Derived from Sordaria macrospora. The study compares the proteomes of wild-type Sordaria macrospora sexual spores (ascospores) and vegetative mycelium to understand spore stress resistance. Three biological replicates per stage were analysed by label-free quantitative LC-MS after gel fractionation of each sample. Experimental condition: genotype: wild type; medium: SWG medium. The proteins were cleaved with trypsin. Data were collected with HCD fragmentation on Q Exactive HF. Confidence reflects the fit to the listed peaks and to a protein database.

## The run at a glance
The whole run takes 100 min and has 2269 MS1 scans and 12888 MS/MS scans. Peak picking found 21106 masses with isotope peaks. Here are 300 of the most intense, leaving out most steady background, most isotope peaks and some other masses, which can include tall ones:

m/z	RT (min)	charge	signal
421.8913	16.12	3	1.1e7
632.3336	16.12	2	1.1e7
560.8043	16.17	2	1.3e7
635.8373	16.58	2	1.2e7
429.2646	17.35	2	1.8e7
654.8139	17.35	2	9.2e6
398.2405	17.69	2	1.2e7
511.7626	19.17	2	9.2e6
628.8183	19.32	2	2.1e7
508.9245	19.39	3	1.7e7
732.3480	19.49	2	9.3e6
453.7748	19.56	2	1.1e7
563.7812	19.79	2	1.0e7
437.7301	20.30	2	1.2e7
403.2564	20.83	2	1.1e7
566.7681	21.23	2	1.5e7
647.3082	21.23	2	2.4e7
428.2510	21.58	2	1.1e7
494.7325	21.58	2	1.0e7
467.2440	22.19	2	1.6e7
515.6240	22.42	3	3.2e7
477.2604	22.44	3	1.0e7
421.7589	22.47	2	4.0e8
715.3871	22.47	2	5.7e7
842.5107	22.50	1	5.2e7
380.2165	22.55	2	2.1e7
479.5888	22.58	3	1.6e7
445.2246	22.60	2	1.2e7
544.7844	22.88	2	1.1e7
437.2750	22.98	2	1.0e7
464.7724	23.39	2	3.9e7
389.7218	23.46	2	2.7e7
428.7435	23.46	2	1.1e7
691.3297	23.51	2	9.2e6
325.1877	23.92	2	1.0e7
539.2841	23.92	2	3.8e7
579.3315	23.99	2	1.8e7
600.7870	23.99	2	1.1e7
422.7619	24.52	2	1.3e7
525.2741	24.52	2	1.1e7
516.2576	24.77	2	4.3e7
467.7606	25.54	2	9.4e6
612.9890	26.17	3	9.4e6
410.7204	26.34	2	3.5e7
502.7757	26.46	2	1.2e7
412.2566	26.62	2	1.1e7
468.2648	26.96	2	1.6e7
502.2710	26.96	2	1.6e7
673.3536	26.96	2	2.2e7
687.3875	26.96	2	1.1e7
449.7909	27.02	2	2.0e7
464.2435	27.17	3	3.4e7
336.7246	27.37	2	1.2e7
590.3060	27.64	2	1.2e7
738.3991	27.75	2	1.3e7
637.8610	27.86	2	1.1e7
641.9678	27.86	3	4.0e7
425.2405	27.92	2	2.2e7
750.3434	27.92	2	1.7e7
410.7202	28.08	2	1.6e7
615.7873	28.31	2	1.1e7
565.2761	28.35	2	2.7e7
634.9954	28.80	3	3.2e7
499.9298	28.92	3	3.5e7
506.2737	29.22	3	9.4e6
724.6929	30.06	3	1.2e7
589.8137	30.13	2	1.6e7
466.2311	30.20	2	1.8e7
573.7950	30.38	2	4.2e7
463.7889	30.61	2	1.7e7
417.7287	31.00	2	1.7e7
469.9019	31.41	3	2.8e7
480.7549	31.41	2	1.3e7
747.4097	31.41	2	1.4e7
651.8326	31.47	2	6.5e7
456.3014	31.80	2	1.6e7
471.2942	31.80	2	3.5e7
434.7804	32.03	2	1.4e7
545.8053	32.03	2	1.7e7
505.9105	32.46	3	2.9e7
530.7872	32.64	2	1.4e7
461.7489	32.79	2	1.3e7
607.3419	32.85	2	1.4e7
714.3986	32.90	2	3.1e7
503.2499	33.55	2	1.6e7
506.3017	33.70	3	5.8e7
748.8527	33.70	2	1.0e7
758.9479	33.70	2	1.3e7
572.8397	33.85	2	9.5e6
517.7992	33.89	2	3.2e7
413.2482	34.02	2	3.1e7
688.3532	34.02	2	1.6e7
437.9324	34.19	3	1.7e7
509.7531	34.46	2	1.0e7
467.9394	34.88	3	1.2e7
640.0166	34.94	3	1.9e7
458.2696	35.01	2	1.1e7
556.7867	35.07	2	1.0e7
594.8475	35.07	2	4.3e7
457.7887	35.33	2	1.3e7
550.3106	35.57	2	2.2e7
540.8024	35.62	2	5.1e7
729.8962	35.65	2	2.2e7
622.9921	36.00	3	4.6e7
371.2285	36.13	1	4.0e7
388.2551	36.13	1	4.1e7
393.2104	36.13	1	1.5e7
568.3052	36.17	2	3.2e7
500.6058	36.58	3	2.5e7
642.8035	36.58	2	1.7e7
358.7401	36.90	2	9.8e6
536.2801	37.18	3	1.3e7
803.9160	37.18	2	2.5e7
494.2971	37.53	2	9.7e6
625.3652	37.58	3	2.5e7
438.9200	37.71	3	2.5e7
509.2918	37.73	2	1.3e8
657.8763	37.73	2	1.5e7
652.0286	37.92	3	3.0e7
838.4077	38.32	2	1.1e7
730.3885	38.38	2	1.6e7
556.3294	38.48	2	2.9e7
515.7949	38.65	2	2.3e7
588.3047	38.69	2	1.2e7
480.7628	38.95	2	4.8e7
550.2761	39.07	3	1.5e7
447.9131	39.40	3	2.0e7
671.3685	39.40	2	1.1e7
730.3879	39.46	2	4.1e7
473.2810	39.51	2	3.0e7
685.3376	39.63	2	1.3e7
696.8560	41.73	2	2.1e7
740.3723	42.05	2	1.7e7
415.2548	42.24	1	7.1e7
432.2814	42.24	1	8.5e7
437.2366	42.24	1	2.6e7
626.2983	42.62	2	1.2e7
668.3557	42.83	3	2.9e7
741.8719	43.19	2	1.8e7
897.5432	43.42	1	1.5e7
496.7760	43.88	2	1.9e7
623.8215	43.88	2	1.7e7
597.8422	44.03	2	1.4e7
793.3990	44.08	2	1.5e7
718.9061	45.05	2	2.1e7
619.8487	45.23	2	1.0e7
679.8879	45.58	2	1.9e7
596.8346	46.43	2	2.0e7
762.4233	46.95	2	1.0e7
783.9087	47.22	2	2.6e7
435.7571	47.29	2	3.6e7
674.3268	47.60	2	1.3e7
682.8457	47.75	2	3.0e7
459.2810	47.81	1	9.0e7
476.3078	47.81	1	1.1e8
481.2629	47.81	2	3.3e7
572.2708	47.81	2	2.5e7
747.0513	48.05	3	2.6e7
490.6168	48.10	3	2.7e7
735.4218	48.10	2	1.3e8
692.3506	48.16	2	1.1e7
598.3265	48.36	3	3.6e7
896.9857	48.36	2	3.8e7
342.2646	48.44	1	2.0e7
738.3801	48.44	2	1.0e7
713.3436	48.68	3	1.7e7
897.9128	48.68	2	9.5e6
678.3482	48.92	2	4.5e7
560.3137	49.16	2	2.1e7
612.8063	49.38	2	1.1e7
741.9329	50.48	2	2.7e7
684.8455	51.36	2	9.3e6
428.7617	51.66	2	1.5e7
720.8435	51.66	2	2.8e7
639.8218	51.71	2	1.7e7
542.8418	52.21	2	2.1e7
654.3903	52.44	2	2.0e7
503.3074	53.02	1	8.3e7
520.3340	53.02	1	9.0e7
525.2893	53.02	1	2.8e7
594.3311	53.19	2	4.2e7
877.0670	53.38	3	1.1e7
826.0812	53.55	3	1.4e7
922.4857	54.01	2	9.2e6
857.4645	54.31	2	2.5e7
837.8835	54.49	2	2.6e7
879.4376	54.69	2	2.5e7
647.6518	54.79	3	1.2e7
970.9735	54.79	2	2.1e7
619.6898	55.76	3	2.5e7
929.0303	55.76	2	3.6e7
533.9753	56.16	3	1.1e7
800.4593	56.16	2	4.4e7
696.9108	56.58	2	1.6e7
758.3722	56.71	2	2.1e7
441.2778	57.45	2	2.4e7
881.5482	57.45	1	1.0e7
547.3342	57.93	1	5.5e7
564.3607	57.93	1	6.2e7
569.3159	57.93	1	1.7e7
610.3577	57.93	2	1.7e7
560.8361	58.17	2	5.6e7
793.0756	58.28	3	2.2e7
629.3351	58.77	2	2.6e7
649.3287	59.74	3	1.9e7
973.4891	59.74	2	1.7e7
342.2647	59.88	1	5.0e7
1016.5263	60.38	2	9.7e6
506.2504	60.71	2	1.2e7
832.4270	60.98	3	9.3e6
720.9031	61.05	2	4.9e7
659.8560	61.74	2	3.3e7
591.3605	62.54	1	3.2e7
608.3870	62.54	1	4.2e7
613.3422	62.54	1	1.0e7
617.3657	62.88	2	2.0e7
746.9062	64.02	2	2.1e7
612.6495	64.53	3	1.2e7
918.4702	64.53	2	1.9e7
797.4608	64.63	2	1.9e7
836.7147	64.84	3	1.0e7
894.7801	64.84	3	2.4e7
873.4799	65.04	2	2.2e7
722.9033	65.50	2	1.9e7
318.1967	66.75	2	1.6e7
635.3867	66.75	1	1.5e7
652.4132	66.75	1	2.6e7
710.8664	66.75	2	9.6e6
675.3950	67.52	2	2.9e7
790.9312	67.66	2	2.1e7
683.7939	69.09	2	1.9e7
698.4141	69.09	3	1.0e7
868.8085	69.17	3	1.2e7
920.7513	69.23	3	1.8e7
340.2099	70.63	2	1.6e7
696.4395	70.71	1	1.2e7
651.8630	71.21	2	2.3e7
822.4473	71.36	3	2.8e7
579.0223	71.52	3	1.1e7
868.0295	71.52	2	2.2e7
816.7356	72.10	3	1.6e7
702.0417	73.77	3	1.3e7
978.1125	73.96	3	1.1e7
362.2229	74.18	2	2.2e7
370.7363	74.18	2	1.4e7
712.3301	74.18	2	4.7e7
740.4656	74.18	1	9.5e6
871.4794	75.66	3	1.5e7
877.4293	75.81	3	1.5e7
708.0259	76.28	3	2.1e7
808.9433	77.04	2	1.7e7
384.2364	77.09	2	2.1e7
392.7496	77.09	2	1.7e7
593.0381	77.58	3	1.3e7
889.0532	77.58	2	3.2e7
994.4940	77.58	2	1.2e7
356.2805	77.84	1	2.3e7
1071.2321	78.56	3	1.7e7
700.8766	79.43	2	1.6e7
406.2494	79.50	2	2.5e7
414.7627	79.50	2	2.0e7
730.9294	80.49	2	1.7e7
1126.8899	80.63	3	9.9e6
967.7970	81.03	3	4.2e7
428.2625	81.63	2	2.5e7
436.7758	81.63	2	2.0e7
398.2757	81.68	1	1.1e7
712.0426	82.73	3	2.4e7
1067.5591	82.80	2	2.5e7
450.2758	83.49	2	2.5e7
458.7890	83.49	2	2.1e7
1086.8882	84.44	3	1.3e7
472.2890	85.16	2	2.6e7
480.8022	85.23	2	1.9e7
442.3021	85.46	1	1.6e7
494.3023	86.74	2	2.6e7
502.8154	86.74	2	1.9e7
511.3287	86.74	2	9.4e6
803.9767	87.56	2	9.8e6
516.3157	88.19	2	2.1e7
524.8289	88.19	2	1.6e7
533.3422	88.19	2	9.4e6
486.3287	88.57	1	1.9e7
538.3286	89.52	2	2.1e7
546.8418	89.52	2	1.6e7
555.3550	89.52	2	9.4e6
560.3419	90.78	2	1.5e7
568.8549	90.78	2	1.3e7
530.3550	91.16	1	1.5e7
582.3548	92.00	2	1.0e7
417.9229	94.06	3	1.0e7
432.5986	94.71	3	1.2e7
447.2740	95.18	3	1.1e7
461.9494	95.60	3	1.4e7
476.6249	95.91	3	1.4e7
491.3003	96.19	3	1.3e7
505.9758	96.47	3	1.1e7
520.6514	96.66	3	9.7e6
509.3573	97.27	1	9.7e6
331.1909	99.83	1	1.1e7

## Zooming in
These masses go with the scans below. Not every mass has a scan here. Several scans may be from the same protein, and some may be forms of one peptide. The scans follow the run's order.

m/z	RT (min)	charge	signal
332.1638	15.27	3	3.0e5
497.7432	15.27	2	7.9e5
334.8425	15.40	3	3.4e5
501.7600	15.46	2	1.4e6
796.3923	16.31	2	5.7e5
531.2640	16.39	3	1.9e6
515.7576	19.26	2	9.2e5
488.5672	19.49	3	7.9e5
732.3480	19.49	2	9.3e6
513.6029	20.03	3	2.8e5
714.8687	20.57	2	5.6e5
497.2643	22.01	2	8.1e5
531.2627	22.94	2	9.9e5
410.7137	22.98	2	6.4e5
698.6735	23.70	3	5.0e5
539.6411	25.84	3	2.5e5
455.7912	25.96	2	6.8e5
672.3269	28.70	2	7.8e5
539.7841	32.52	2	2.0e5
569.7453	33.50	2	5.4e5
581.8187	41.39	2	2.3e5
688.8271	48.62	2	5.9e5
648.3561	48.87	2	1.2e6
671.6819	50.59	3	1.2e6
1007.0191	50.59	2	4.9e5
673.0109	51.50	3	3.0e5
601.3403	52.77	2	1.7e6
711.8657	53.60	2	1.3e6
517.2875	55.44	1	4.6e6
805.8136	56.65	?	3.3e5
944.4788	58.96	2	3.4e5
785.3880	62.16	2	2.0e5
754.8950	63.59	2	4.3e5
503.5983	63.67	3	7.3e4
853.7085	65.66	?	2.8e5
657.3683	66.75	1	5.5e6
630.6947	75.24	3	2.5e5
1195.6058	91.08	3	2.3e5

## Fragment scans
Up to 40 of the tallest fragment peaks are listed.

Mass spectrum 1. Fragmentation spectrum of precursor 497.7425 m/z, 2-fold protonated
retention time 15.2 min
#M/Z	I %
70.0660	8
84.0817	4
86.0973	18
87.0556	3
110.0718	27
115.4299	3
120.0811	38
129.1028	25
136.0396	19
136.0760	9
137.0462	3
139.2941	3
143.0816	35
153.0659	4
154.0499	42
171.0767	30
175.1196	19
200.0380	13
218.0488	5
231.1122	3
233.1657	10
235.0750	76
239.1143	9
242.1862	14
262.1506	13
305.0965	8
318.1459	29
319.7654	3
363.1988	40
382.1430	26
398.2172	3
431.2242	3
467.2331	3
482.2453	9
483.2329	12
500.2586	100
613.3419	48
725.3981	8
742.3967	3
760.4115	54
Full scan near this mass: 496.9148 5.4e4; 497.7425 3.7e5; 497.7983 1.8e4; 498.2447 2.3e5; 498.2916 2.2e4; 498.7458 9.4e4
Assignment: SM[+15.9949]FIHTSR (confidence 99%)
Peak assignments: y1+ = 175.1196, y2+ = 262.1506, y3+ = 363.1988, y4+ = 500.2586, y5+ = 613.3419, y6+ = 760.4115, b2+ = 235.0750, b3+ = 382.1430, y4-H2O+ = 482.2453, y4-NH3+ = 483.2329, y6-H2O+ = 742.3967, b2-CH4SO+ = 171.0767, b3-CH4SO+ = 318.1459, int HT = 239.1143, int FIH = 398.2172, immonium L/I = 86.0973, immonium H = 110.0718, immonium F = 120.0811

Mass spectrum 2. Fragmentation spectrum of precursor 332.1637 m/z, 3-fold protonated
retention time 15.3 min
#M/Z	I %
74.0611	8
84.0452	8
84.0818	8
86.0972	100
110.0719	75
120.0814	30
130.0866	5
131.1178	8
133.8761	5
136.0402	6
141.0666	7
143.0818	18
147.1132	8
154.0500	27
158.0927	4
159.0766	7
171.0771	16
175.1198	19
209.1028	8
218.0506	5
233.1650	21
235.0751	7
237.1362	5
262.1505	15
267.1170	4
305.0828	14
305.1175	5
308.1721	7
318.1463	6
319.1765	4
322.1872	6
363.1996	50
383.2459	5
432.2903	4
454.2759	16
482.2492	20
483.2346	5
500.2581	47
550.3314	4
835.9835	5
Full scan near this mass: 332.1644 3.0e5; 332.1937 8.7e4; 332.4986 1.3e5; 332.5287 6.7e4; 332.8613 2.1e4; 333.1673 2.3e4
Same neutral mass as scan 1, in a different charge state and at about the same time. Recurring here: that scan's b2+, y1+, y2+, y3+ and y4+.
Assignment: SM[+15.9949]FIHTSR (confidence 98%)
Peak assignments: y1+ = 175.1198, y2+ = 262.1505, y3+ = 363.1996, y4+ = 500.2581, b2+ = 235.0751, y1-NH3+ = 158.0927, y4-H2O+ = 482.2492, y4-NH3+ = 483.2346, b2-CH4SO+ = 171.0771, b3-CH4SO+ = 318.1463, immonium T = 74.0611, immonium L/I = 86.0972, immonium H = 110.0719, immonium F = 120.0814

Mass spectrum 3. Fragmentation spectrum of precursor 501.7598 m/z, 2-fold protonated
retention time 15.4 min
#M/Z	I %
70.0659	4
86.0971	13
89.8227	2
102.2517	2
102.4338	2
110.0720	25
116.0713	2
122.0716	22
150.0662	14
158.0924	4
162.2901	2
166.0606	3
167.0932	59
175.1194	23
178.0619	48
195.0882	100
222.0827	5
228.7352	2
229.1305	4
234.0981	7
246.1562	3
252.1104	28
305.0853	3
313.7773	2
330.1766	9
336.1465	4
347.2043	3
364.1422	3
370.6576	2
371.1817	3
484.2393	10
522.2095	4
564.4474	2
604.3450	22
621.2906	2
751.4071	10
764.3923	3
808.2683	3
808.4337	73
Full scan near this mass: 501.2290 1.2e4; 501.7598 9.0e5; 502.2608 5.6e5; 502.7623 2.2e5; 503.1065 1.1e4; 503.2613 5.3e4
Assignment: GHGFTGVTAR (confidence 99%)
Peak assignments: y1+ = 175.1194, y2+ = 246.1562, y3+ = 347.2043, y6+ = 604.3450, y7+ = 751.4071, y8+ = 808.4337, b2+ = 195.0882, b3+ = 252.1104, y1-NH3+ = 158.0924, y2-NH3+ = 229.1305, y3-NH3+ = 330.1766, b3-H2O+ = 234.0981, a2+ = 167.0932, immonium H = 110.0720

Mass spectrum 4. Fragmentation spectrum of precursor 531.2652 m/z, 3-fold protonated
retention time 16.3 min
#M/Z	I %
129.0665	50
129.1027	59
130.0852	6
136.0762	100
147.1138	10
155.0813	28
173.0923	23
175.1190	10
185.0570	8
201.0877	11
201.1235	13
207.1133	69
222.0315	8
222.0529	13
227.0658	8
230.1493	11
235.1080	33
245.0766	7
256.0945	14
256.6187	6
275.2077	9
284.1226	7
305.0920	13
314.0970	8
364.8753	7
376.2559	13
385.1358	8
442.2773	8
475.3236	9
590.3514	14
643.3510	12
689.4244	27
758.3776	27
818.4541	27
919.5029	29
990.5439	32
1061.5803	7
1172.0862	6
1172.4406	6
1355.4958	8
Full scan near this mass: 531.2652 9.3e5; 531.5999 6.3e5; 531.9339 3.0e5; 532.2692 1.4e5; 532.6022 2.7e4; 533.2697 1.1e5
Assignment: AGAEDSAATEVDVTKK (confidence 99%)
Peak assignments: y1+ = 147.1138, y2+ = 275.2077, y3+ = 376.2559, y4+ = 475.3236, y5+ = 590.3514, y6+ = 689.4244, y7+ = 818.4541, y8+ = 919.5029, y9+ = 990.5439, y10+ = 1061.5803, b2+ = 129.0665, y1-H2O+ = 129.1027, y1-NH3+ = 130.0852

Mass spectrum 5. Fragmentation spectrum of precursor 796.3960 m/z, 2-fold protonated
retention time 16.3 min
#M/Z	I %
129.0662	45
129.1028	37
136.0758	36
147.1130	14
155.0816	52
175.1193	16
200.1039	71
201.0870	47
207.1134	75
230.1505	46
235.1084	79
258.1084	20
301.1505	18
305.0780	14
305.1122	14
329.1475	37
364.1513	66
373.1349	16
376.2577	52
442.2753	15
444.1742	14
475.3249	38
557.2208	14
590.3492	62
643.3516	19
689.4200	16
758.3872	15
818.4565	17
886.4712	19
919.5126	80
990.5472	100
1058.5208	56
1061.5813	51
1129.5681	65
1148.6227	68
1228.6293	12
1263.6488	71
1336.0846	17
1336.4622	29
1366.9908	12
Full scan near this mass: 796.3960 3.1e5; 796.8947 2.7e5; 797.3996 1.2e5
Same neutral mass as scan 4, at another charge and at about the same time. Recurring here: that scan's y3+, y4+, y5+, y6+, y7+, y8+, y9+ and y10+.
Assignment: AGAEDSAATEVDVTKK (confidence 99%)
Peak assignments: y1+ = 147.1130, y3+ = 376.2577, y4+ = 475.3249, y5+ = 590.3492, y6+ = 689.4200, y7+ = 818.4565, y8+ = 919.5126, y9+ = 990.5472, y10+ = 1061.5813, y11+ = 1148.6227, y12+ = 1263.6488, b2+ = 129.0662, b3+ = 200.1039, b4+ = 329.1475, b5+ = 444.1742, y1-H2O+ = 129.1028, a4+ = 301.1505, int AE = 201.0870, int TK = 230.1505, int GAE = 258.1084, int GAED = 373.1349

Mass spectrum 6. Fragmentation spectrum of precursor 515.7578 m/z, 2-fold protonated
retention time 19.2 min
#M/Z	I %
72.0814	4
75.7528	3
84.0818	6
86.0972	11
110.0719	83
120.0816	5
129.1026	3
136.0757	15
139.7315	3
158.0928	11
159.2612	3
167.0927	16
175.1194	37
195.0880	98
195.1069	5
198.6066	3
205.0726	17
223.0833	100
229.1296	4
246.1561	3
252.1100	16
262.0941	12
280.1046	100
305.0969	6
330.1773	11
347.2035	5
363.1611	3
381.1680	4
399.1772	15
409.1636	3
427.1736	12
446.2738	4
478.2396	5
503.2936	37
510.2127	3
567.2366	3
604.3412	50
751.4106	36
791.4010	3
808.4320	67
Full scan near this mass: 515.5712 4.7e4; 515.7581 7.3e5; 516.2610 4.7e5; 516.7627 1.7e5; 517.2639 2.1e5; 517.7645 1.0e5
Against scan 3, this peptide measures about 28.00 Da heavier. Recurring here: scan 3's y1+, y2+, y3+, y6+, y7+ and y8+. Shifted by that mass: that scan's b2+ to 223.0833, b3+ to 280.1046.
Assignment: [+27.9949]-GHGFTGVTAR (confidence 90%)
Peak assignments: y1+ = 175.1194, y2+ = 246.1561, y3+ = 347.2035, y4+ = 446.2738, y5+ = 503.2936, y6+ = 604.3412, y7+ = 751.4106, y8+ = 808.4320, b2+ = 223.0833, b3+ = 280.1046, b4+ = 427.1736, y1-NH3+ = 158.0928, y2-NH3+ = 229.1296, y3-NH3+ = 330.1773, y8-NH3+ = 791.4010, b2-H2O+ = 205.0726, b3-H2O+ = 262.0941, b4-H2O+ = 409.1636, b5-H2O+ = 510.2127, b6-H2O+ = 567.2366, a2+ = 195.0880, a3+ = 252.1100, a4+ = 399.1772, immonium V = 72.0814, immonium H = 110.0719, immonium F = 120.0816

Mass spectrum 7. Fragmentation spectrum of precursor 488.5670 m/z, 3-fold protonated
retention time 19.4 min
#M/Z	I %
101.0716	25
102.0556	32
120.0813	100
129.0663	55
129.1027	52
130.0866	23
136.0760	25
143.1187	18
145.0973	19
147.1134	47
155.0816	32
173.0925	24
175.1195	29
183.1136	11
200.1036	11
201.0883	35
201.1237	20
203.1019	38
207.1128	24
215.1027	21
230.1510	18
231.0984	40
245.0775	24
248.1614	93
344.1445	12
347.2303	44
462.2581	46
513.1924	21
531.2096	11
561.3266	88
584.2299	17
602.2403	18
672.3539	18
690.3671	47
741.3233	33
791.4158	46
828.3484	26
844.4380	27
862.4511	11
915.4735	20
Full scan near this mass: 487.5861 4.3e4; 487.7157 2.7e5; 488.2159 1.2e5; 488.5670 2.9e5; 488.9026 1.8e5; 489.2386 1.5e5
Compared with scan 4, the neutral mass is about 128.09 Da lighter. The peaks in common include scan 4's b2+ and y1+. Moved by the same mass: that scan's y3+ to 248.1614 (y2+ here), y4+ to 347.2303 (y3+ here), y5+ to 462.2581 (y4+ here), y6+ to 561.3266 (y5+ here), y7+ to 690.3671 (y6+ here).
Assignment: AGAEDSAATEVDVTK (confidence 99%)
Peak assignments: y1+ = 147.1134, y2+ = 248.1614, y3+ = 347.2303, y4+ = 462.2581, y5+ = 561.3266, y6+ = 690.3671, y7+ = 791.4158, y8+ = 862.4511, b2+ = 129.0663, b3+ = 200.1036, b6+ = 531.2096, b7+ = 602.2403, y1-H2O+ = 129.1027, y1-NH3+ = 130.0866, y2-H2O+ = 230.1510, y6-H2O+ = 672.3539, y8-H2O+ = 844.4380, y9-H2O+ = 915.4735, b6-H2O+ = 513.1924, b7-H2O+ = 584.2299, a2+ = 101.0716, int AT-CO = 145.0973, int AT-H2O = 155.0816, int AT = 173.0925, int VT-H2O = 183.1136, int AE = 201.0883, int VT = 201.1237, int TE-CO = 203.1019, int VD = 215.1027, int TE = 231.0984, int ED = 245.0775, int EVD = 344.1445, immonium E = 102.0556

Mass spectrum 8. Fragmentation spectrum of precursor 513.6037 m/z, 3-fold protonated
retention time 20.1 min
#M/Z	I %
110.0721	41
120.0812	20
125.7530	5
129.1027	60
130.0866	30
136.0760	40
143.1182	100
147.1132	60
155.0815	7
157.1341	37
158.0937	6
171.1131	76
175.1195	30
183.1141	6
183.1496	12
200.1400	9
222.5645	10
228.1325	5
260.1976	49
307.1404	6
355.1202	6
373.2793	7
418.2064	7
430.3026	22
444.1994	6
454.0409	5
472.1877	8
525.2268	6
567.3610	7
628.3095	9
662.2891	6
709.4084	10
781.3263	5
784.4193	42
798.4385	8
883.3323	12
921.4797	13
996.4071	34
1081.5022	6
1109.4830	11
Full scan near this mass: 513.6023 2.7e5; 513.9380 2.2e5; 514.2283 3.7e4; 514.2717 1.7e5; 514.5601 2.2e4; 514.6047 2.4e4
Assignment: VAIGGGYHGC[+57.0215]HGILK (confidence 99%)
Peak assignments: y1+ = 147.1132, y2+ = 260.1976, y3+ = 373.2793, y4+ = 430.3026, y5+ = 567.3610, y7+ = 784.4193, y8+ = 921.4797, y12++ = 628.3095, b2+ = 171.1131, b11+ = 1109.4830, y1-H2O+ = 129.1027, y1-NH3+ = 130.0866, a2+ = 143.1182, a11+ = 1081.5022, int IGG = 228.1325, int HGC[+57.0215] = 355.1202, immonium H = 110.0721, immonium Y = 136.0760

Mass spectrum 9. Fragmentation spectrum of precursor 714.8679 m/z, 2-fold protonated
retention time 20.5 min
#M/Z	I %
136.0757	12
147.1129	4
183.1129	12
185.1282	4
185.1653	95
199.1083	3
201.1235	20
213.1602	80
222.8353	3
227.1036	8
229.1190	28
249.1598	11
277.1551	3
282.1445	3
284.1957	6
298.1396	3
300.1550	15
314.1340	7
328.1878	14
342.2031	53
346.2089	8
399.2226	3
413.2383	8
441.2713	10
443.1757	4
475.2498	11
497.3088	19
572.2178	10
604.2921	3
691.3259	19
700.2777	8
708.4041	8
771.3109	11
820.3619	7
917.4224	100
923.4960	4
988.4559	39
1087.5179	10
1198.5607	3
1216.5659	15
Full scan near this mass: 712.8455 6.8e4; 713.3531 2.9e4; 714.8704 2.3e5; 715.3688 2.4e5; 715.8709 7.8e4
Assignment: LVEVAPESEEQAK (confidence 99%)
Peak assignments: y1+ = 147.1129, y3+ = 346.2089, y4+ = 475.2498, y5+ = 604.2921, y6+ = 691.3259, y7+ = 820.3619, y8+ = 917.4224, y9+ = 988.4559, y10+ = 1087.5179, y11+ = 1216.5659, b2+ = 213.1602, b3+ = 342.2031, b4+ = 441.2713, y2-NH3+ = 201.1235, y11-H2O+ = 1198.5607, a2+ = 185.1653, int PE-CO = 199.1083, int PE = 227.1036, int VE = 229.1190, int EVA-H2O = 282.1445, int APE = 298.1396, int EVA = 300.1550, int PES = 314.1340, int VEV = 328.1878, int VEVA = 399.2226, int PESE = 443.1757, int PESEE = 572.2178, int PESEEQ = 700.2777

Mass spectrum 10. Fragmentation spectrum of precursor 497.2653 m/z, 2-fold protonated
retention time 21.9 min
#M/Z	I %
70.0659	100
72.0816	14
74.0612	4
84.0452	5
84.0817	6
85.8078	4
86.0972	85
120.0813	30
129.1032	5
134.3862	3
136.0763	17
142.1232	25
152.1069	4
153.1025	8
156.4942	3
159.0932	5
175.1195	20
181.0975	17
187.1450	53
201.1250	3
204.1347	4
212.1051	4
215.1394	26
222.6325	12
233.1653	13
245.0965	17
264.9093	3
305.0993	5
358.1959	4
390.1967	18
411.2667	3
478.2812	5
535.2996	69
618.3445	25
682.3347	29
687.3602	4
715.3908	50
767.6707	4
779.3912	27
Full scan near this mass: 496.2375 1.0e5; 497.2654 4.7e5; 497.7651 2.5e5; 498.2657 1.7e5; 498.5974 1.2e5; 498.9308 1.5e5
Assignment: ITPM[+15.9949]GGFVR (confidence 99%)
Peak assignments: y1+ = 175.1195, y4+ = 478.2812, y5+ = 535.2996, y6+ = 682.3347, y7+ = 779.3912, y7++ = 390.1967, b2+ = 215.1394, y7-CH4SO+ = 715.3908, y7-CH4SO++ = 358.1959, a2+ = 187.1450, int PM[+15.9949] = 245.0965, immonium P = 70.0659, immonium V = 72.0816, immonium T = 74.0612, immonium L/I = 86.0972, immonium F = 120.0813

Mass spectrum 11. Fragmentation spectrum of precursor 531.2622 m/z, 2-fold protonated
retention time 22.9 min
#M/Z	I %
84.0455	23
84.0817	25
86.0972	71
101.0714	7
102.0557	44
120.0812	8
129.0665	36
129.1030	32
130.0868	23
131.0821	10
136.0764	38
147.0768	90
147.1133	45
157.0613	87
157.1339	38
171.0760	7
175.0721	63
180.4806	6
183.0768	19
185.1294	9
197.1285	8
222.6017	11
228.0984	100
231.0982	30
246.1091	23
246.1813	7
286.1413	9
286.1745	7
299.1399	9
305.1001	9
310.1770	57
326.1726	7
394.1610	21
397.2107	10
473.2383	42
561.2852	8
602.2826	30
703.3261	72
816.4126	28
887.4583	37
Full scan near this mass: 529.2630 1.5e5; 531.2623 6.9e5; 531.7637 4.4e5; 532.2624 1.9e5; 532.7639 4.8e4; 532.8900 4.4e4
Assignment: SSALTEYYK (confidence 99%)
Peak assignments: y1+ = 147.1133, y2+ = 310.1770, y3+ = 473.2383, y4+ = 602.2826, y5+ = 703.3261, y6+ = 816.4126, y7+ = 887.4583, b2+ = 175.0721, b3+ = 246.1091, y1-H2O+ = 129.1030, y1-NH3+ = 130.0868, b2-H2O+ = 157.0613, b3-H2O+ = 228.0984, a2+ = 147.0768, int AL-CO = 157.1339, int AL = 185.1294, int TE = 231.0982, int ALT = 286.1745, int TEY = 394.1610, immonium E-H2O = 84.0455, immonium K-NH3 = 84.0817, immonium L/I = 86.0972, immonium E = 102.0557, immonium Y = 136.0764

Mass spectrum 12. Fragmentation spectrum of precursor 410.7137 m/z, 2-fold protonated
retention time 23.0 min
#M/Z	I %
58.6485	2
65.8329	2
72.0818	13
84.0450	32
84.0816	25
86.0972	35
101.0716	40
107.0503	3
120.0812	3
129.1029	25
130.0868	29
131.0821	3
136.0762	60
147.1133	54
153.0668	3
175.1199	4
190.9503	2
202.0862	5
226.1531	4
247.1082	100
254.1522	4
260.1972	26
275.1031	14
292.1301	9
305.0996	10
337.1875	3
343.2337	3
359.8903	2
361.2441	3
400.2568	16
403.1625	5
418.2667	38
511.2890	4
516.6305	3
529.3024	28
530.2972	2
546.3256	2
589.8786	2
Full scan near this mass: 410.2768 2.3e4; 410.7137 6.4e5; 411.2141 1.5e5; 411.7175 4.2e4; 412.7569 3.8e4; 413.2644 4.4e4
Assignment: [-17.0265]-QYQGTLK (confidence 99%)
Peak assignments: y1+ = 147.1133, y2+ = 260.1972, y3+ = 361.2441, y4+ = 418.2667, y5+ = 546.3256, b2+ = 275.1031, b3+ = 403.1625, y1-H2O+ = 129.1029, y1-NH3+ = 130.0868, y3-H2O+ = 343.2337, y4-H2O+ = 400.2568, y5-NH3+ = 529.3024, a1+ = 84.0450, a2+ = 247.1082, int YQ = 292.1301, immonium K-NH3 = 84.0816, immonium L/I = 86.0972, immonium Q = 101.0716, immonium Y = 136.0762

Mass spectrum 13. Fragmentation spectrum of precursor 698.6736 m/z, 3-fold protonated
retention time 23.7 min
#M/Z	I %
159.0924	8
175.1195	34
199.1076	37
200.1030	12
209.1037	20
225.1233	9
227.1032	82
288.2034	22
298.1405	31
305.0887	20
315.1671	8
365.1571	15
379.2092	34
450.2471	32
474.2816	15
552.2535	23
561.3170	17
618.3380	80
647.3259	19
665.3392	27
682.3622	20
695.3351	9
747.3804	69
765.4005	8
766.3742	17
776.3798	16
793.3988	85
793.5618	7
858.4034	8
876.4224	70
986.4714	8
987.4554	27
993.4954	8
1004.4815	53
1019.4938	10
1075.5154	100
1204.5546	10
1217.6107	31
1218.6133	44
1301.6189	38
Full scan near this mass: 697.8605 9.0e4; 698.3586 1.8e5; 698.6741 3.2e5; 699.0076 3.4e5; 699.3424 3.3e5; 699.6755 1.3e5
Assignment: IQHASQQPEAQEEGSWLR (confidence 99%)
Peak assignments: y1+ = 175.1195, y2+ = 288.2034, y3+ = 474.2816, y4+ = 561.3170, y5+ = 618.3380, y6+ = 747.3804, y7+ = 876.4224, y8+ = 1004.4815, y9+ = 1075.5154, y10+ = 1204.5546, y11+ = 1301.6189, y15++ = 858.4034, b3+ = 379.2092, b4+ = 450.2471, b6+ = 665.3392, b7+ = 793.3988, b9+ = 1019.4938, y8-H2O+ = 986.4714, y8-NH3+ = 987.4554, b2-NH3+ = 225.1233, b6-H2O+ = 647.3259, a7+ = 765.4005, int PE-CO = 199.1076, int AQ = 200.1030, int HA = 209.1037, int PE = 227.1032, int PEA = 298.1405, immonium W = 159.0924

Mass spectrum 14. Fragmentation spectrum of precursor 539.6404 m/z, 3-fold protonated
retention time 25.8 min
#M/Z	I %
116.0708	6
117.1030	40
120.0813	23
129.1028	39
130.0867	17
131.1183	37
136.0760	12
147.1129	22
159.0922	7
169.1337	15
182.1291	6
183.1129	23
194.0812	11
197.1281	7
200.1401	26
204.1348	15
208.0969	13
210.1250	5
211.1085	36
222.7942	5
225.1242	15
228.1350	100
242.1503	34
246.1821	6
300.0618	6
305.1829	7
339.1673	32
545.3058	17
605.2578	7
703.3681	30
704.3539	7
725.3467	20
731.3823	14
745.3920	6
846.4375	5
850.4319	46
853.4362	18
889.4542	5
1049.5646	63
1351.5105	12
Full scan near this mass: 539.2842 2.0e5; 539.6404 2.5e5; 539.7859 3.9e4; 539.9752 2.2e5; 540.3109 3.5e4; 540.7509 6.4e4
Assignment: LQVQVPVKGEYATGK (confidence 99%)
Peak assignments: y1+ = 147.1129, y2+ = 204.1348, y3+ = 305.1829, y7+ = 725.3467, y8+ = 853.4362, y10+ = 1049.5646, b2+ = 242.1503, y1-H2O+ = 129.1028, y1-NH3+ = 130.0867, b2-NH3+ = 225.1242, immonium Y = 136.0760

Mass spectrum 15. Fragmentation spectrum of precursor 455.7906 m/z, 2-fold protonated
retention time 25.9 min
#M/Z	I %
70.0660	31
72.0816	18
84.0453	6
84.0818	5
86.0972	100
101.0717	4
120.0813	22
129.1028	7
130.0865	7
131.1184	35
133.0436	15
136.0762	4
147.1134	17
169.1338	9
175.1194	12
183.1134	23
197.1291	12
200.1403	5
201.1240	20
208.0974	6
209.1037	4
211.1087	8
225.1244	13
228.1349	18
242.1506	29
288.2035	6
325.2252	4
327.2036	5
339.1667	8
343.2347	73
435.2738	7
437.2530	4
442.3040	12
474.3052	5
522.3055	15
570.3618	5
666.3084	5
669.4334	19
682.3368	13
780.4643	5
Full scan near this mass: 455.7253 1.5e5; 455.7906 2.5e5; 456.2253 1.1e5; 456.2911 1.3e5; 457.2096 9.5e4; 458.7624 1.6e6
Compared with scan 14, this peptide measures about 706.33 Da lighter. The peaks in common include that scan's b2+ and y1+. Moved by the same mass: that scan's y10+ to 343.2347 (y3+ here).
Assignment: LQVQVPVK (confidence 99%)
Peak assignments: y1+ = 147.1134, y3+ = 343.2347, y4+ = 442.3040, y5+ = 570.3618, y6+ = 669.4334, b2+ = 242.1506, y1-H2O+ = 129.1028, y1-NH3+ = 130.0865, y3-H2O+ = 325.2252, y7-NH3+ = 780.4643, b2-NH3+ = 225.1244, int VP-CO = 169.1338, int VP = 197.1291, int QV-CO = 200.1403, int QV = 228.1349, int VQV = 327.2036, immonium P = 70.0660, immonium V = 72.0816, immonium Q-NH3 = 84.0453, immonium K-NH3 = 84.0818, immonium L/I = 86.0972, immonium Q = 101.0717

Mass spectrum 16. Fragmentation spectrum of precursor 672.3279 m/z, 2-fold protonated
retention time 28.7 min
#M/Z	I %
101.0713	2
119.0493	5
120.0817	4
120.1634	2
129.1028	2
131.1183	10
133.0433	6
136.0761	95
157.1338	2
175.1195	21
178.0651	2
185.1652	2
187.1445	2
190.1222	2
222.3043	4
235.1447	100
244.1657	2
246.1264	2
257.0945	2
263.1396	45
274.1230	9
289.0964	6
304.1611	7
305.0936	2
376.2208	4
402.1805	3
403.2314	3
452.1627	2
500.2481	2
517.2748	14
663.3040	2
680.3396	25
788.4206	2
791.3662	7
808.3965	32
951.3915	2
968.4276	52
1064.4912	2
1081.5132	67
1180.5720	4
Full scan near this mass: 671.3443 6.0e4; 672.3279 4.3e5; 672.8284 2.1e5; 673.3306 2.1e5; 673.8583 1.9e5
Assignment: YVLC[+57.0215]QYNVER (confidence 99%)
Peak assignments: y1+ = 175.1195, y2+ = 304.1611, y3+ = 403.2314, y4+ = 517.2748, y5+ = 680.3396, y6+ = 808.3965, y7+ = 968.4276, y8+ = 1081.5132, y9+ = 1180.5720, b2+ = 263.1396, b3+ = 376.2208, y4-NH3+ = 500.2481, y6-NH3+ = 791.3662, y8-NH3+ = 1064.4912, a2+ = 235.1447, int LC[+57.0215]-CO = 246.1264, int LC[+57.0215] = 274.1230, int C[+57.0215]Q = 289.0964, int LC[+57.0215]Q = 402.1805, int C[+57.0215]QY = 452.1627, immonium Q = 101.0713, immonium C(cam) = 133.0433, immonium Y = 136.0761

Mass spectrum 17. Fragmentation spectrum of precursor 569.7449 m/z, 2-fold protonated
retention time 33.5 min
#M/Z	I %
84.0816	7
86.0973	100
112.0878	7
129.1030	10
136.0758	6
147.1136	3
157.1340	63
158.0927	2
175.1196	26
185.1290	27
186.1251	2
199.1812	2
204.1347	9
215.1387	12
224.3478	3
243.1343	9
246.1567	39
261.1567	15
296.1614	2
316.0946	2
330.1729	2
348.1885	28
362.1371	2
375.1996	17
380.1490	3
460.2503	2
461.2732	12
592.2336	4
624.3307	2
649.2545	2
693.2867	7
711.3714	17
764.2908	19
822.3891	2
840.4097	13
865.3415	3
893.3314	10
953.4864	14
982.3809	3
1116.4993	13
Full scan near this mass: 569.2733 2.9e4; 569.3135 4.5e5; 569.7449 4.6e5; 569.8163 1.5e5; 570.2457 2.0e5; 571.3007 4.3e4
Assignment: no reliable match

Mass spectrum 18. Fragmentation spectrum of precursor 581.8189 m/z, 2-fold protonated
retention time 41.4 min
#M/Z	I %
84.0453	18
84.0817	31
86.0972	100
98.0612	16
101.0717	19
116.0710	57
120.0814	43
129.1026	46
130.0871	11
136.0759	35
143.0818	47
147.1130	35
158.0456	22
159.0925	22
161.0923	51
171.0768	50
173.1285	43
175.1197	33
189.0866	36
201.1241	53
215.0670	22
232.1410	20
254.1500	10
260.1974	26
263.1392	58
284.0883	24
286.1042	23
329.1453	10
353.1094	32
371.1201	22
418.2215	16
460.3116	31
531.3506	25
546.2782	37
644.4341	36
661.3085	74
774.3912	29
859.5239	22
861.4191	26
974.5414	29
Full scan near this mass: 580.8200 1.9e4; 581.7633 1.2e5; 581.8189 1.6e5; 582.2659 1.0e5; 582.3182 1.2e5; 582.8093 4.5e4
Assignment: STDSQLASLLK (confidence 99%)
Peak assignments: y1+ = 147.1130, y2+ = 260.1974, y4+ = 460.3116, y5+ = 531.3506, y6+ = 644.4341, y8+ = 859.5239, y9+ = 974.5414, b2+ = 189.0866, y1-H2O+ = 129.1026, y1-NH3+ = 130.0871, b2-H2O+ = 171.0768, b3-H2O+ = 286.1042, a2+ = 161.0923, immonium Q-NH3 = 84.0453, immonium K-NH3 = 84.0817, immonium L/I = 86.0972, immonium Q = 101.0717

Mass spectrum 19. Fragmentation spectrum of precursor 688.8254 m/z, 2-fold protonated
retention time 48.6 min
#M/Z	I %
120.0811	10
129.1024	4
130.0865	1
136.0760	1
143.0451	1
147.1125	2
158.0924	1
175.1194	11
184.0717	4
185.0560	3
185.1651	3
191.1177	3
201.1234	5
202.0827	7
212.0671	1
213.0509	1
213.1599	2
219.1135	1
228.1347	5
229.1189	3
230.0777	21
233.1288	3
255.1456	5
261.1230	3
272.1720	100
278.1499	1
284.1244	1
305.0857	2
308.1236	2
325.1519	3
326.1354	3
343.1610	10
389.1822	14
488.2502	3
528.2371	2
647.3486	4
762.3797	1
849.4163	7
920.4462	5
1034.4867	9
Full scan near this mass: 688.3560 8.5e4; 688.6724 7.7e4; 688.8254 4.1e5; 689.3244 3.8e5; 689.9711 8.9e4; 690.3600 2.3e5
Assignment: NDLNASDLFDPR (confidence 99%)
Peak assignments: y1+ = 175.1194, y2+ = 272.1720, y5+ = 647.3486, y6+ = 762.3797, y7+ = 849.4163, y8+ = 920.4462, y9+ = 1034.4867, b2+ = 230.0777, b3+ = 343.1610, b5+ = 528.2371, y1-NH3+ = 158.0924, y2-NH3+ = 255.1456, b2-H2O+ = 212.0671, b2-NH3+ = 213.0509, b3-H2O+ = 325.1519, b3-NH3+ = 326.1354, a2+ = 202.0827, int DL-CO = 201.1234, int LN = 228.1347, int DL = 229.1189, immonium F = 120.0811

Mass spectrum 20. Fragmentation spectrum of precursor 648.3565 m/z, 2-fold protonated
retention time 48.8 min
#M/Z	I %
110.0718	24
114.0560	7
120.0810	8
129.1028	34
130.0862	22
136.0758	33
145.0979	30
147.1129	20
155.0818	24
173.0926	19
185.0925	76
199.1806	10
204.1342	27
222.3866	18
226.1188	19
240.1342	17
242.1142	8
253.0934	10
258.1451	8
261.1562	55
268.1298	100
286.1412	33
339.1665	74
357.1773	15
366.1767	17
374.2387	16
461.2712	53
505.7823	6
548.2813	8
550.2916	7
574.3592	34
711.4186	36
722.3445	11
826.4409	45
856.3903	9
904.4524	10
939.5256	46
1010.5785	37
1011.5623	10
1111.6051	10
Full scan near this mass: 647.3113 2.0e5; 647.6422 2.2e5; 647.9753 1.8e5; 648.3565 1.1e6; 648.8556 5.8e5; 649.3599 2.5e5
Assignment: [+42.0106]-AATALDHLSLGGK (confidence 99%)
Peak assignments: y1+ = 147.1129, y2+ = 204.1342, y3+ = 261.1562, y4+ = 374.2387, y5+ = 461.2712, y6+ = 574.3592, y7+ = 711.4186, y8+ = 826.4409, y9+ = 939.5256, y10+ = 1010.5785, y10++ = 505.7823, y11+ = 1111.6051, b1+ = 114.0560, b2+ = 185.0925, b3+ = 286.1412, b4+ = 357.1773, b7+ = 722.3445, y1-H2O+ = 129.1028, y1-NH3+ = 130.0862, b3-H2O+ = 268.1298, b4-H2O+ = 339.1665, b9-H2O+ = 904.4524, a3+ = 258.1451, int AT-CO = 145.0979, int AT-H2O = 155.0818, int AT = 173.0926, int DH = 253.0934, int LDH = 366.1767, immonium H = 110.0718

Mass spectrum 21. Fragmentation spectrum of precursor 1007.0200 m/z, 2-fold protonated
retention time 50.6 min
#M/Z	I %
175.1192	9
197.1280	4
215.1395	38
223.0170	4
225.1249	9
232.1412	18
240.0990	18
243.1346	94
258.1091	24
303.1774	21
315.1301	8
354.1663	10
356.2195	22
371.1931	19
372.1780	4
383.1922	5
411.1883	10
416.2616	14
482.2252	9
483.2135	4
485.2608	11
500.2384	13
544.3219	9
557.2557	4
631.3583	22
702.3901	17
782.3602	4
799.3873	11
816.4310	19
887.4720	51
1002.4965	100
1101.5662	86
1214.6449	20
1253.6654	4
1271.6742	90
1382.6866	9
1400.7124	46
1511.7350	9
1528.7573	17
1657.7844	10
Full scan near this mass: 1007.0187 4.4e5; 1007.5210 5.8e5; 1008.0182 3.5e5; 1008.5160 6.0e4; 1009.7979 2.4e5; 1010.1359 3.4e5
Assignment: LELEQEGLVDANASQLAGR (confidence 99%)
Peak assignments: y1+ = 175.1192, y2+ = 232.1412, y3+ = 303.1774, y4+ = 416.2616, y5+ = 544.3219, y6+ = 631.3583, y7+ = 702.3901, y8+ = 816.4310, y9+ = 887.4720, y10+ = 1002.4965, y11+ = 1101.5662, y12+ = 1214.6449, y13+ = 1271.6742, y14+ = 1400.7124, y15+ = 1528.7573, b2+ = 243.1346, b3+ = 356.2195, b4+ = 485.2608, b7+ = 799.3873, b13+ = 1382.6866, y13-H2O+ = 1253.6654, y15-NH3+ = 1511.7350, b2-H2O+ = 225.1249, b7-NH3+ = 782.3602, a2+ = 215.1395, int EQ-H2O = 240.0990, int EQ = 258.1091, int QEG = 315.1301, int ELE-H2O = 354.1663, int LEQ = 371.1931, int ELE = 372.1780, int ELEQ = 500.2384

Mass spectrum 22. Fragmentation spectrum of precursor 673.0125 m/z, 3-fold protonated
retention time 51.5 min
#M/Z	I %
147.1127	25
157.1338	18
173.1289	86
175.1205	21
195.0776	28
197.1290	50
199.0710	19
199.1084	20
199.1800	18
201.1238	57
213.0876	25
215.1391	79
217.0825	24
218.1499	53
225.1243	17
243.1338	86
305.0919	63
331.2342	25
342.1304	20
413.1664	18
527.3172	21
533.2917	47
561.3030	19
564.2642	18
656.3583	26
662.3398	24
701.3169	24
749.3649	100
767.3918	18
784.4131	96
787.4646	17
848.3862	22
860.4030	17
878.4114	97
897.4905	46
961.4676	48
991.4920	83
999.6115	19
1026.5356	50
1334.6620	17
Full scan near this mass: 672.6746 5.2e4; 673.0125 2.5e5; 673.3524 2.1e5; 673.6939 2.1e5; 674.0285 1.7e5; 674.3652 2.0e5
Assignment: KLN[+0.9840]GLEQLELESESDLAK (confidence 95%)
Peak assignments: y1+ = 147.1127, y2+ = 218.1499, y3+ = 331.2342, y5+ = 533.2917, y6+ = 662.3398, y7+ = 749.3649, y8+ = 878.4114, y9+ = 991.4920, b5+ = 527.3172, b6+ = 656.3583, b7+ = 784.4131, b8+ = 897.4905, b9+ = 1026.5356, y2-NH3+ = 201.1238, y8-H2O+ = 860.4030, b4-NH3++ = 199.1084, b7-NH3+ = 767.3918, int ES-H2O = 199.0710, int LE-CO = 215.1391, int ES = 217.0825, int LE-H2O = 225.1243, int LE = 243.1338

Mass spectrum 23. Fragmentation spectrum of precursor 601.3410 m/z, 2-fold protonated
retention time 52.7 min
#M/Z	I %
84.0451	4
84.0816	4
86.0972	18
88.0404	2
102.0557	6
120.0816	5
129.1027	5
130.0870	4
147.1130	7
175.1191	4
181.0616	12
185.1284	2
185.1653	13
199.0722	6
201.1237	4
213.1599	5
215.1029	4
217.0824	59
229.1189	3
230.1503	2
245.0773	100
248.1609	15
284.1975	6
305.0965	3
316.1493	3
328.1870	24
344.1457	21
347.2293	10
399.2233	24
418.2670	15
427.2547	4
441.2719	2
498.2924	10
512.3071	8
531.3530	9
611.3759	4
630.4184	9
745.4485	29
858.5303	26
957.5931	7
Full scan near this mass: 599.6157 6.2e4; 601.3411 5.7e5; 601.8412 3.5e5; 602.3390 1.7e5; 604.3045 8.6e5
Assignment: DEVIDVIAVTK (confidence 99%)
Peak assignments: y1+ = 147.1130, y2+ = 248.1609, y3+ = 347.2293, y4+ = 418.2670, y5+ = 531.3530, y6+ = 630.4184, y7+ = 745.4485, y8+ = 858.5303, y9+ = 957.5931, b2+ = 245.0773, b3+ = 344.1457, y1-H2O+ = 129.1027, y1-NH3+ = 130.0870, y2-H2O+ = 230.1503, a1+ = 88.0404, a2+ = 217.0824, a3+ = 316.1493, int IA = 185.1284, int VI-CO = 185.1653, int VT = 201.1237, int VI = 213.1599, int DV = 215.1029, int EV = 229.1189, int VIA = 284.1975, int VID = 328.1870, int DVIA = 399.2233, int VIDV = 427.2547, int IDVI = 441.2719, immonium E-H2O = 84.0451, immonium K-NH3 = 84.0816, immonium L/I = 86.0972, immonium E = 102.0557

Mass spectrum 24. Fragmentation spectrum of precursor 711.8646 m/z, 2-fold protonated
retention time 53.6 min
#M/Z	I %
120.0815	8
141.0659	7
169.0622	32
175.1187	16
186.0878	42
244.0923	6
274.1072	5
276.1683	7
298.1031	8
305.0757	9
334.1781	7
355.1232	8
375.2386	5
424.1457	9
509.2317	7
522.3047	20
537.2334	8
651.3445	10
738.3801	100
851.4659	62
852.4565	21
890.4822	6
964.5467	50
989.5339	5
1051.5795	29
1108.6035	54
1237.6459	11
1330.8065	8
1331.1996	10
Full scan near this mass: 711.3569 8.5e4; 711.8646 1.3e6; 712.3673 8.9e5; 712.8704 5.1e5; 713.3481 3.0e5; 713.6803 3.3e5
Assignment: ANEGSLISEFVTR (confidence 99%)
Peak assignments: y1+ = 175.1187, y2+ = 276.1683, y3+ = 375.2386, y4+ = 522.3047, y5+ = 651.3445, y6+ = 738.3801, y7+ = 851.4659, y8+ = 964.5467, y9+ = 1051.5795, y10+ = 1108.6035, y11+ = 1237.6459, b2+ = 186.0878, b2-NH3+ = 169.0622, b3-NH3+ = 298.1031, b4-NH3+ = 355.1232, int NE = 244.0923, immonium F = 120.0815

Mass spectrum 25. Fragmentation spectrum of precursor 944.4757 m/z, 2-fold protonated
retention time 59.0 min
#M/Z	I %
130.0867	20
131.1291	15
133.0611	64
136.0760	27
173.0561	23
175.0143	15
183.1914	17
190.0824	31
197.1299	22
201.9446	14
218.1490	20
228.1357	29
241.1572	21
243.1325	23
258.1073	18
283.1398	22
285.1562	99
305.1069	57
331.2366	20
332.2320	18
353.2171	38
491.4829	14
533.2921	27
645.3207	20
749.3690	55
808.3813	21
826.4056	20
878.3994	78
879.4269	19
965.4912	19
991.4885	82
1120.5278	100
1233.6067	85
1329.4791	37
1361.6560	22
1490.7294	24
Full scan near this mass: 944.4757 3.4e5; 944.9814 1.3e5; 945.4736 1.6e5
Against scan 22, this peptide measures about 129.08 Da lighter. The peaks in common include that scan's y2+, y3+, y5+, y7+, y8+ and y9+.
Assignment: LNGLEQLELESESDLAK (confidence 90%)
Peak assignments: y2+ = 218.1490, y3+ = 331.2366, y5+ = 533.2921, y7+ = 749.3690, y8+ = 878.3994, y9+ = 991.4885, y10+ = 1120.5278, y11+ = 1233.6067, y12+ = 1361.6560, y13+ = 1490.7294, b2+ = 228.1357, b3+ = 285.1562, y1-NH3+ = 130.0867, y6-NH3+ = 645.3207, y16-NH3++ = 879.4269, int LE = 243.1325, int EQ = 258.1073

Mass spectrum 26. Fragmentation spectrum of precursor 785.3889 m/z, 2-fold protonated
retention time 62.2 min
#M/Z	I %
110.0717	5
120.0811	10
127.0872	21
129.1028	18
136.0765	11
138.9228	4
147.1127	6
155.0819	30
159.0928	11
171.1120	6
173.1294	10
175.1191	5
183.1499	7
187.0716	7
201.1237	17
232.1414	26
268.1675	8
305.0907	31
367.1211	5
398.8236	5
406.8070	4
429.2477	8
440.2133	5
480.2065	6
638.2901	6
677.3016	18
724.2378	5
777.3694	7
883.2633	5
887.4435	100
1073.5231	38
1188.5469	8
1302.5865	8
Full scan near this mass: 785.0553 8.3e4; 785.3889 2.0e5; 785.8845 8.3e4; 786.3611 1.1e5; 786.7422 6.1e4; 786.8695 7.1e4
Assignment: GPLNDWPLGLC[+57.0215]DGR (confidence 90%)
Peak assignments: y1+ = 175.1191, y2+ = 232.1414, y6+ = 677.3016, y8+ = 887.4435, y9+ = 1073.5231, y10+ = 1188.5469, y11+ = 1302.5865, b2+ = 155.0819, b3+ = 268.1675, b5-NH3+ = 480.2065, a2+ = 127.0872, int LG = 171.1120, int PLND = 440.2133, immonium W = 159.0928

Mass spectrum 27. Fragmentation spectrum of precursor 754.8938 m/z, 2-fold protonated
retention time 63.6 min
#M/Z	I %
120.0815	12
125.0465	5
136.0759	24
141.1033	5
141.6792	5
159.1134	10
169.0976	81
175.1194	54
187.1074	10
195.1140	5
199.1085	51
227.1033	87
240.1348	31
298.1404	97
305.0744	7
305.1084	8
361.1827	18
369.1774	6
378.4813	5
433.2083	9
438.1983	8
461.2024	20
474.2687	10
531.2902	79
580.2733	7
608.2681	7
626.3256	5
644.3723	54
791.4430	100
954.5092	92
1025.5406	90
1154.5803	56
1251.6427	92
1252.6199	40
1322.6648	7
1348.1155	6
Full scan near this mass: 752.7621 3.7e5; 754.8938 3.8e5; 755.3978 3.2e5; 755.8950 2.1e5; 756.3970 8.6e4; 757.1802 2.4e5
Assignment: VSAPEAYFLGLADR (confidence 99%)
Peak assignments: y1+ = 175.1194, y3+ = 361.1827, y4+ = 474.2687, y5+ = 531.2902, y6+ = 644.3723, y7+ = 791.4430, y8+ = 954.5092, y9+ = 1025.5406, y10+ = 1154.5803, y11+ = 1251.6427, y11++ = 626.3256, y12+ = 1322.6648, b2+ = 187.1074, b2-H2O+ = 169.0976, b3-H2O+ = 240.1348, a2+ = 159.1134, int PE-CO = 199.1085, int PE = 227.1033, int APE = 298.1404, int APEA = 369.1774, int PEAY = 461.2024, immonium F = 120.0815, immonium Y = 136.0759

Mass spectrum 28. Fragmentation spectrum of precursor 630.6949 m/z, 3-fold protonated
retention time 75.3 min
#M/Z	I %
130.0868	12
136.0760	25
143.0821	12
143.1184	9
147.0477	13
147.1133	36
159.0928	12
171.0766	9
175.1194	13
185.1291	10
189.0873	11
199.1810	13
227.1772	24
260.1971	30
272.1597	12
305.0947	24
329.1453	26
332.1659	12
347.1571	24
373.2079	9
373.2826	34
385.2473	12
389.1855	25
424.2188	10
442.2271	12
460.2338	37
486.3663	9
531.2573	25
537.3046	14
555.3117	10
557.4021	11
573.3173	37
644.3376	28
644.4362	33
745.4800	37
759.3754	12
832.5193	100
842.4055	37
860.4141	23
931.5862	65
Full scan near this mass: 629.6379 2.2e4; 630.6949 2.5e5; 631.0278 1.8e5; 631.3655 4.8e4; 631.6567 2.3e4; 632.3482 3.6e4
Assignment: AAGLM[+15.9949]AIDTVVSTSAILIK (confidence 99%)
Peak assignments: y1+ = 147.1133, y2+ = 260.1971, y3+ = 373.2826, y4+ = 486.3663, y5+ = 557.4021, y6+ = 644.4362, y7+ = 745.4800, y8+ = 832.5193, y9+ = 931.5862, b2+ = 143.0821, b6+ = 531.2573, b7+ = 644.3376, b8+ = 759.3754, b9+ = 860.4141, y1-NH3+ = 130.0868, b9-H2O+ = 842.4055, int ST-H2O = 171.0766, int AI = 185.1291, int ST = 189.0873, int IL-CO = 199.1810, int IL = 227.1772, int SAI = 272.1597, int LM[+15.9949]A = 332.1659, int STSA = 347.1571, int TSAI = 373.2079, int SAIL = 385.2473, int AGLM[+15.9949] = 389.1855

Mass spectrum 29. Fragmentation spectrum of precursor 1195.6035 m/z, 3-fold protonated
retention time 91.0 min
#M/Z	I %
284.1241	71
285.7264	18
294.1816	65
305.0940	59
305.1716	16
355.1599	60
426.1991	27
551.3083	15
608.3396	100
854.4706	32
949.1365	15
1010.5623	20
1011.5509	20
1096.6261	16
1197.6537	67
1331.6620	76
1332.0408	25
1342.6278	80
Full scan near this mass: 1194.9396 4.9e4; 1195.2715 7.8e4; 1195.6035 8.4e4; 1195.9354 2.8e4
Assignment: unassigned

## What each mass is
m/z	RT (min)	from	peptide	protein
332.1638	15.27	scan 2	SM[+15.9949]FIHTSR	Large ribosomal subunit protein uL3 (A0A8S8ZHN6)
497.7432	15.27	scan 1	SM[+15.9949]FIHTSR	Large ribosomal subunit protein uL3 (A0A8S8ZHN6)
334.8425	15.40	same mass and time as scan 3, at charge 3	GHGFTGVTAR	Large ribosomal subunit protein uL3 (A0A8S8ZHN6)
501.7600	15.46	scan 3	GHGFTGVTAR	Large ribosomal subunit protein uL3 (A0A8S8ZHN6)
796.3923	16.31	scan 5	AGAEDSAATEVDVTKK	Large ribosomal subunit protein uL3 (A0A8S8ZHN6)
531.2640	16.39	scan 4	AGAEDSAATEVDVTKK	Large ribosomal subunit protein uL3 (A0A8S8ZHN6)
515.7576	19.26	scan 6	[+27.9949]-GHGFTGVTAR	Large ribosomal subunit protein uL3 (A0A8S8ZHN6)
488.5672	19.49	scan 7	AGAEDSAATEVDVTK	Large ribosomal subunit protein uL3 (A0A8S8ZHN6)
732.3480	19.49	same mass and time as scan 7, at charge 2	AGAEDSAATEVDVTK	Large ribosomal subunit protein uL3 (A0A8S8ZHN6)
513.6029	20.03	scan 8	VAIGGGYHGC[+57.0215]HGILK	Uncharacterized protein (A0A8S8ZR84)
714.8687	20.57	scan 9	LVEVAPESEEQAK	Uncharacterized protein (A0A8S8ZE80)
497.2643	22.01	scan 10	ITPM[+15.9949]GGFVR	Large ribosomal subunit protein uL3 (A0A8S8ZHN6)
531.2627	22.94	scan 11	SSALTEYYK	Pyruvate dehydrogenase E1 component subunit alpha, mitochondrial (A0A8S8ZWJ1)
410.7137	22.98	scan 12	[-17.0265]-QYQGTLK	Large ribosomal subunit protein uL3 (A0A8S8ZHN6)
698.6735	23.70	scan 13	IQHASQQPEAQEEGSWLR	Uncharacterized protein (A0A8S8ZR84)
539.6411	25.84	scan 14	LQVQVPVKGEYATGK	ATP phosphoribosyltransferase (A0A8S8ZZE3)
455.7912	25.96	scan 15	LQVQVPVK	ATP phosphoribosyltransferase (A0A8S8ZZE3)
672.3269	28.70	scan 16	YVLC[+57.0215]QYNVER	ATP phosphoribosyltransferase (A0A8S8ZZE3)
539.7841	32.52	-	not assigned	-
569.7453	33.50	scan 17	not assigned	-
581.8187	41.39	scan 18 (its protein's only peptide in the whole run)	STDSQLASLLK	Carbohydrate kinase PfkB domain-containing protein (A0A8S8ZP86) (rests on one peptide)
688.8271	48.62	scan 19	NDLNASDLFDPR	eRF1/Pelota-like N-terminal domain-containing protein (A0A8S8ZVL2)
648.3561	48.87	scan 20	[+42.0106]-AATALDHLSLGGK	Pyruvate kinase (A0A8S8ZME6)
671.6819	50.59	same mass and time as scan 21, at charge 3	LELEQEGLVDANASQLAGR	ATP phosphoribosyltransferase (A0A8S8ZZE3)
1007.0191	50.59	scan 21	LELEQEGLVDANASQLAGR	ATP phosphoribosyltransferase (A0A8S8ZZE3)
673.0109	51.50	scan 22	KLN[+0.9840]GLEQLELESESDLAK	Uncharacterized protein (A0A8S8ZR84)
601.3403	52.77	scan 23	DEVIDVIAVTK	Large ribosomal subunit protein uL3 (A0A8S8ZHN6)
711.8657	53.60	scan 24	ANEGSLISEFVTR	Uncharacterized protein (A0A8S8ZR84)
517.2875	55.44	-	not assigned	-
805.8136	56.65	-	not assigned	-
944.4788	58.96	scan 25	LNGLEQLELESESDLAK	Uncharacterized protein (A0A8S8ZR84)
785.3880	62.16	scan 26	GPLNDWPLGLC[+57.0215]DGR	GA4 desaturase (A0A8S8ZFC6)
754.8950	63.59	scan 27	VSAPEAYFLGLADR	Uncharacterized protein (A0A8S8ZE80)
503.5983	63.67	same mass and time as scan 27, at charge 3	VSAPEAYFLGLADR	Uncharacterized protein (A0A8S8ZE80)
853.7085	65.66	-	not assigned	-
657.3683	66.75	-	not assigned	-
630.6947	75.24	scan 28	AAGLM[+15.9949]AIDTVVSTSAILIK	ATP phosphoribosyltransferase (A0A8S8ZZE3)
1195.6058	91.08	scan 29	not assigned	-

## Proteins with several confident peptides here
- Scans 1, 2, 3, 4, 5, 6, 7, 10, 12 and 23: 7 peptides of Large ribosomal subunit protein uL3 (SMACR_04198, A0A8S8ZHN6). These scans cover residues 213-233, 289-304, 306-314, 342-349 and 379-385 of its 392 residues.
- Scans 8, 13, 22, 24 and 25: 5 peptides of Uncharacterized protein (SMACR_00458, A0A8S8ZR84). These scans cover residues 126-140, 144-161 and 301-331 of its 420 residues.
- Scans 9 and 27: 2 peptides of Uncharacterized protein (SMACR_05937, A0A8S8ZE80). These scans cover residues 230-256 of its 343 residues.
- Scans 14, 15, 16, 21 and 28: 5 peptides of ATP phosphoribosyltransferase (SMACR_02770, A0A8S8ZZE3). These scans cover residues 127-141, 163-181, 218-236 and 262-271 of its 337 residues.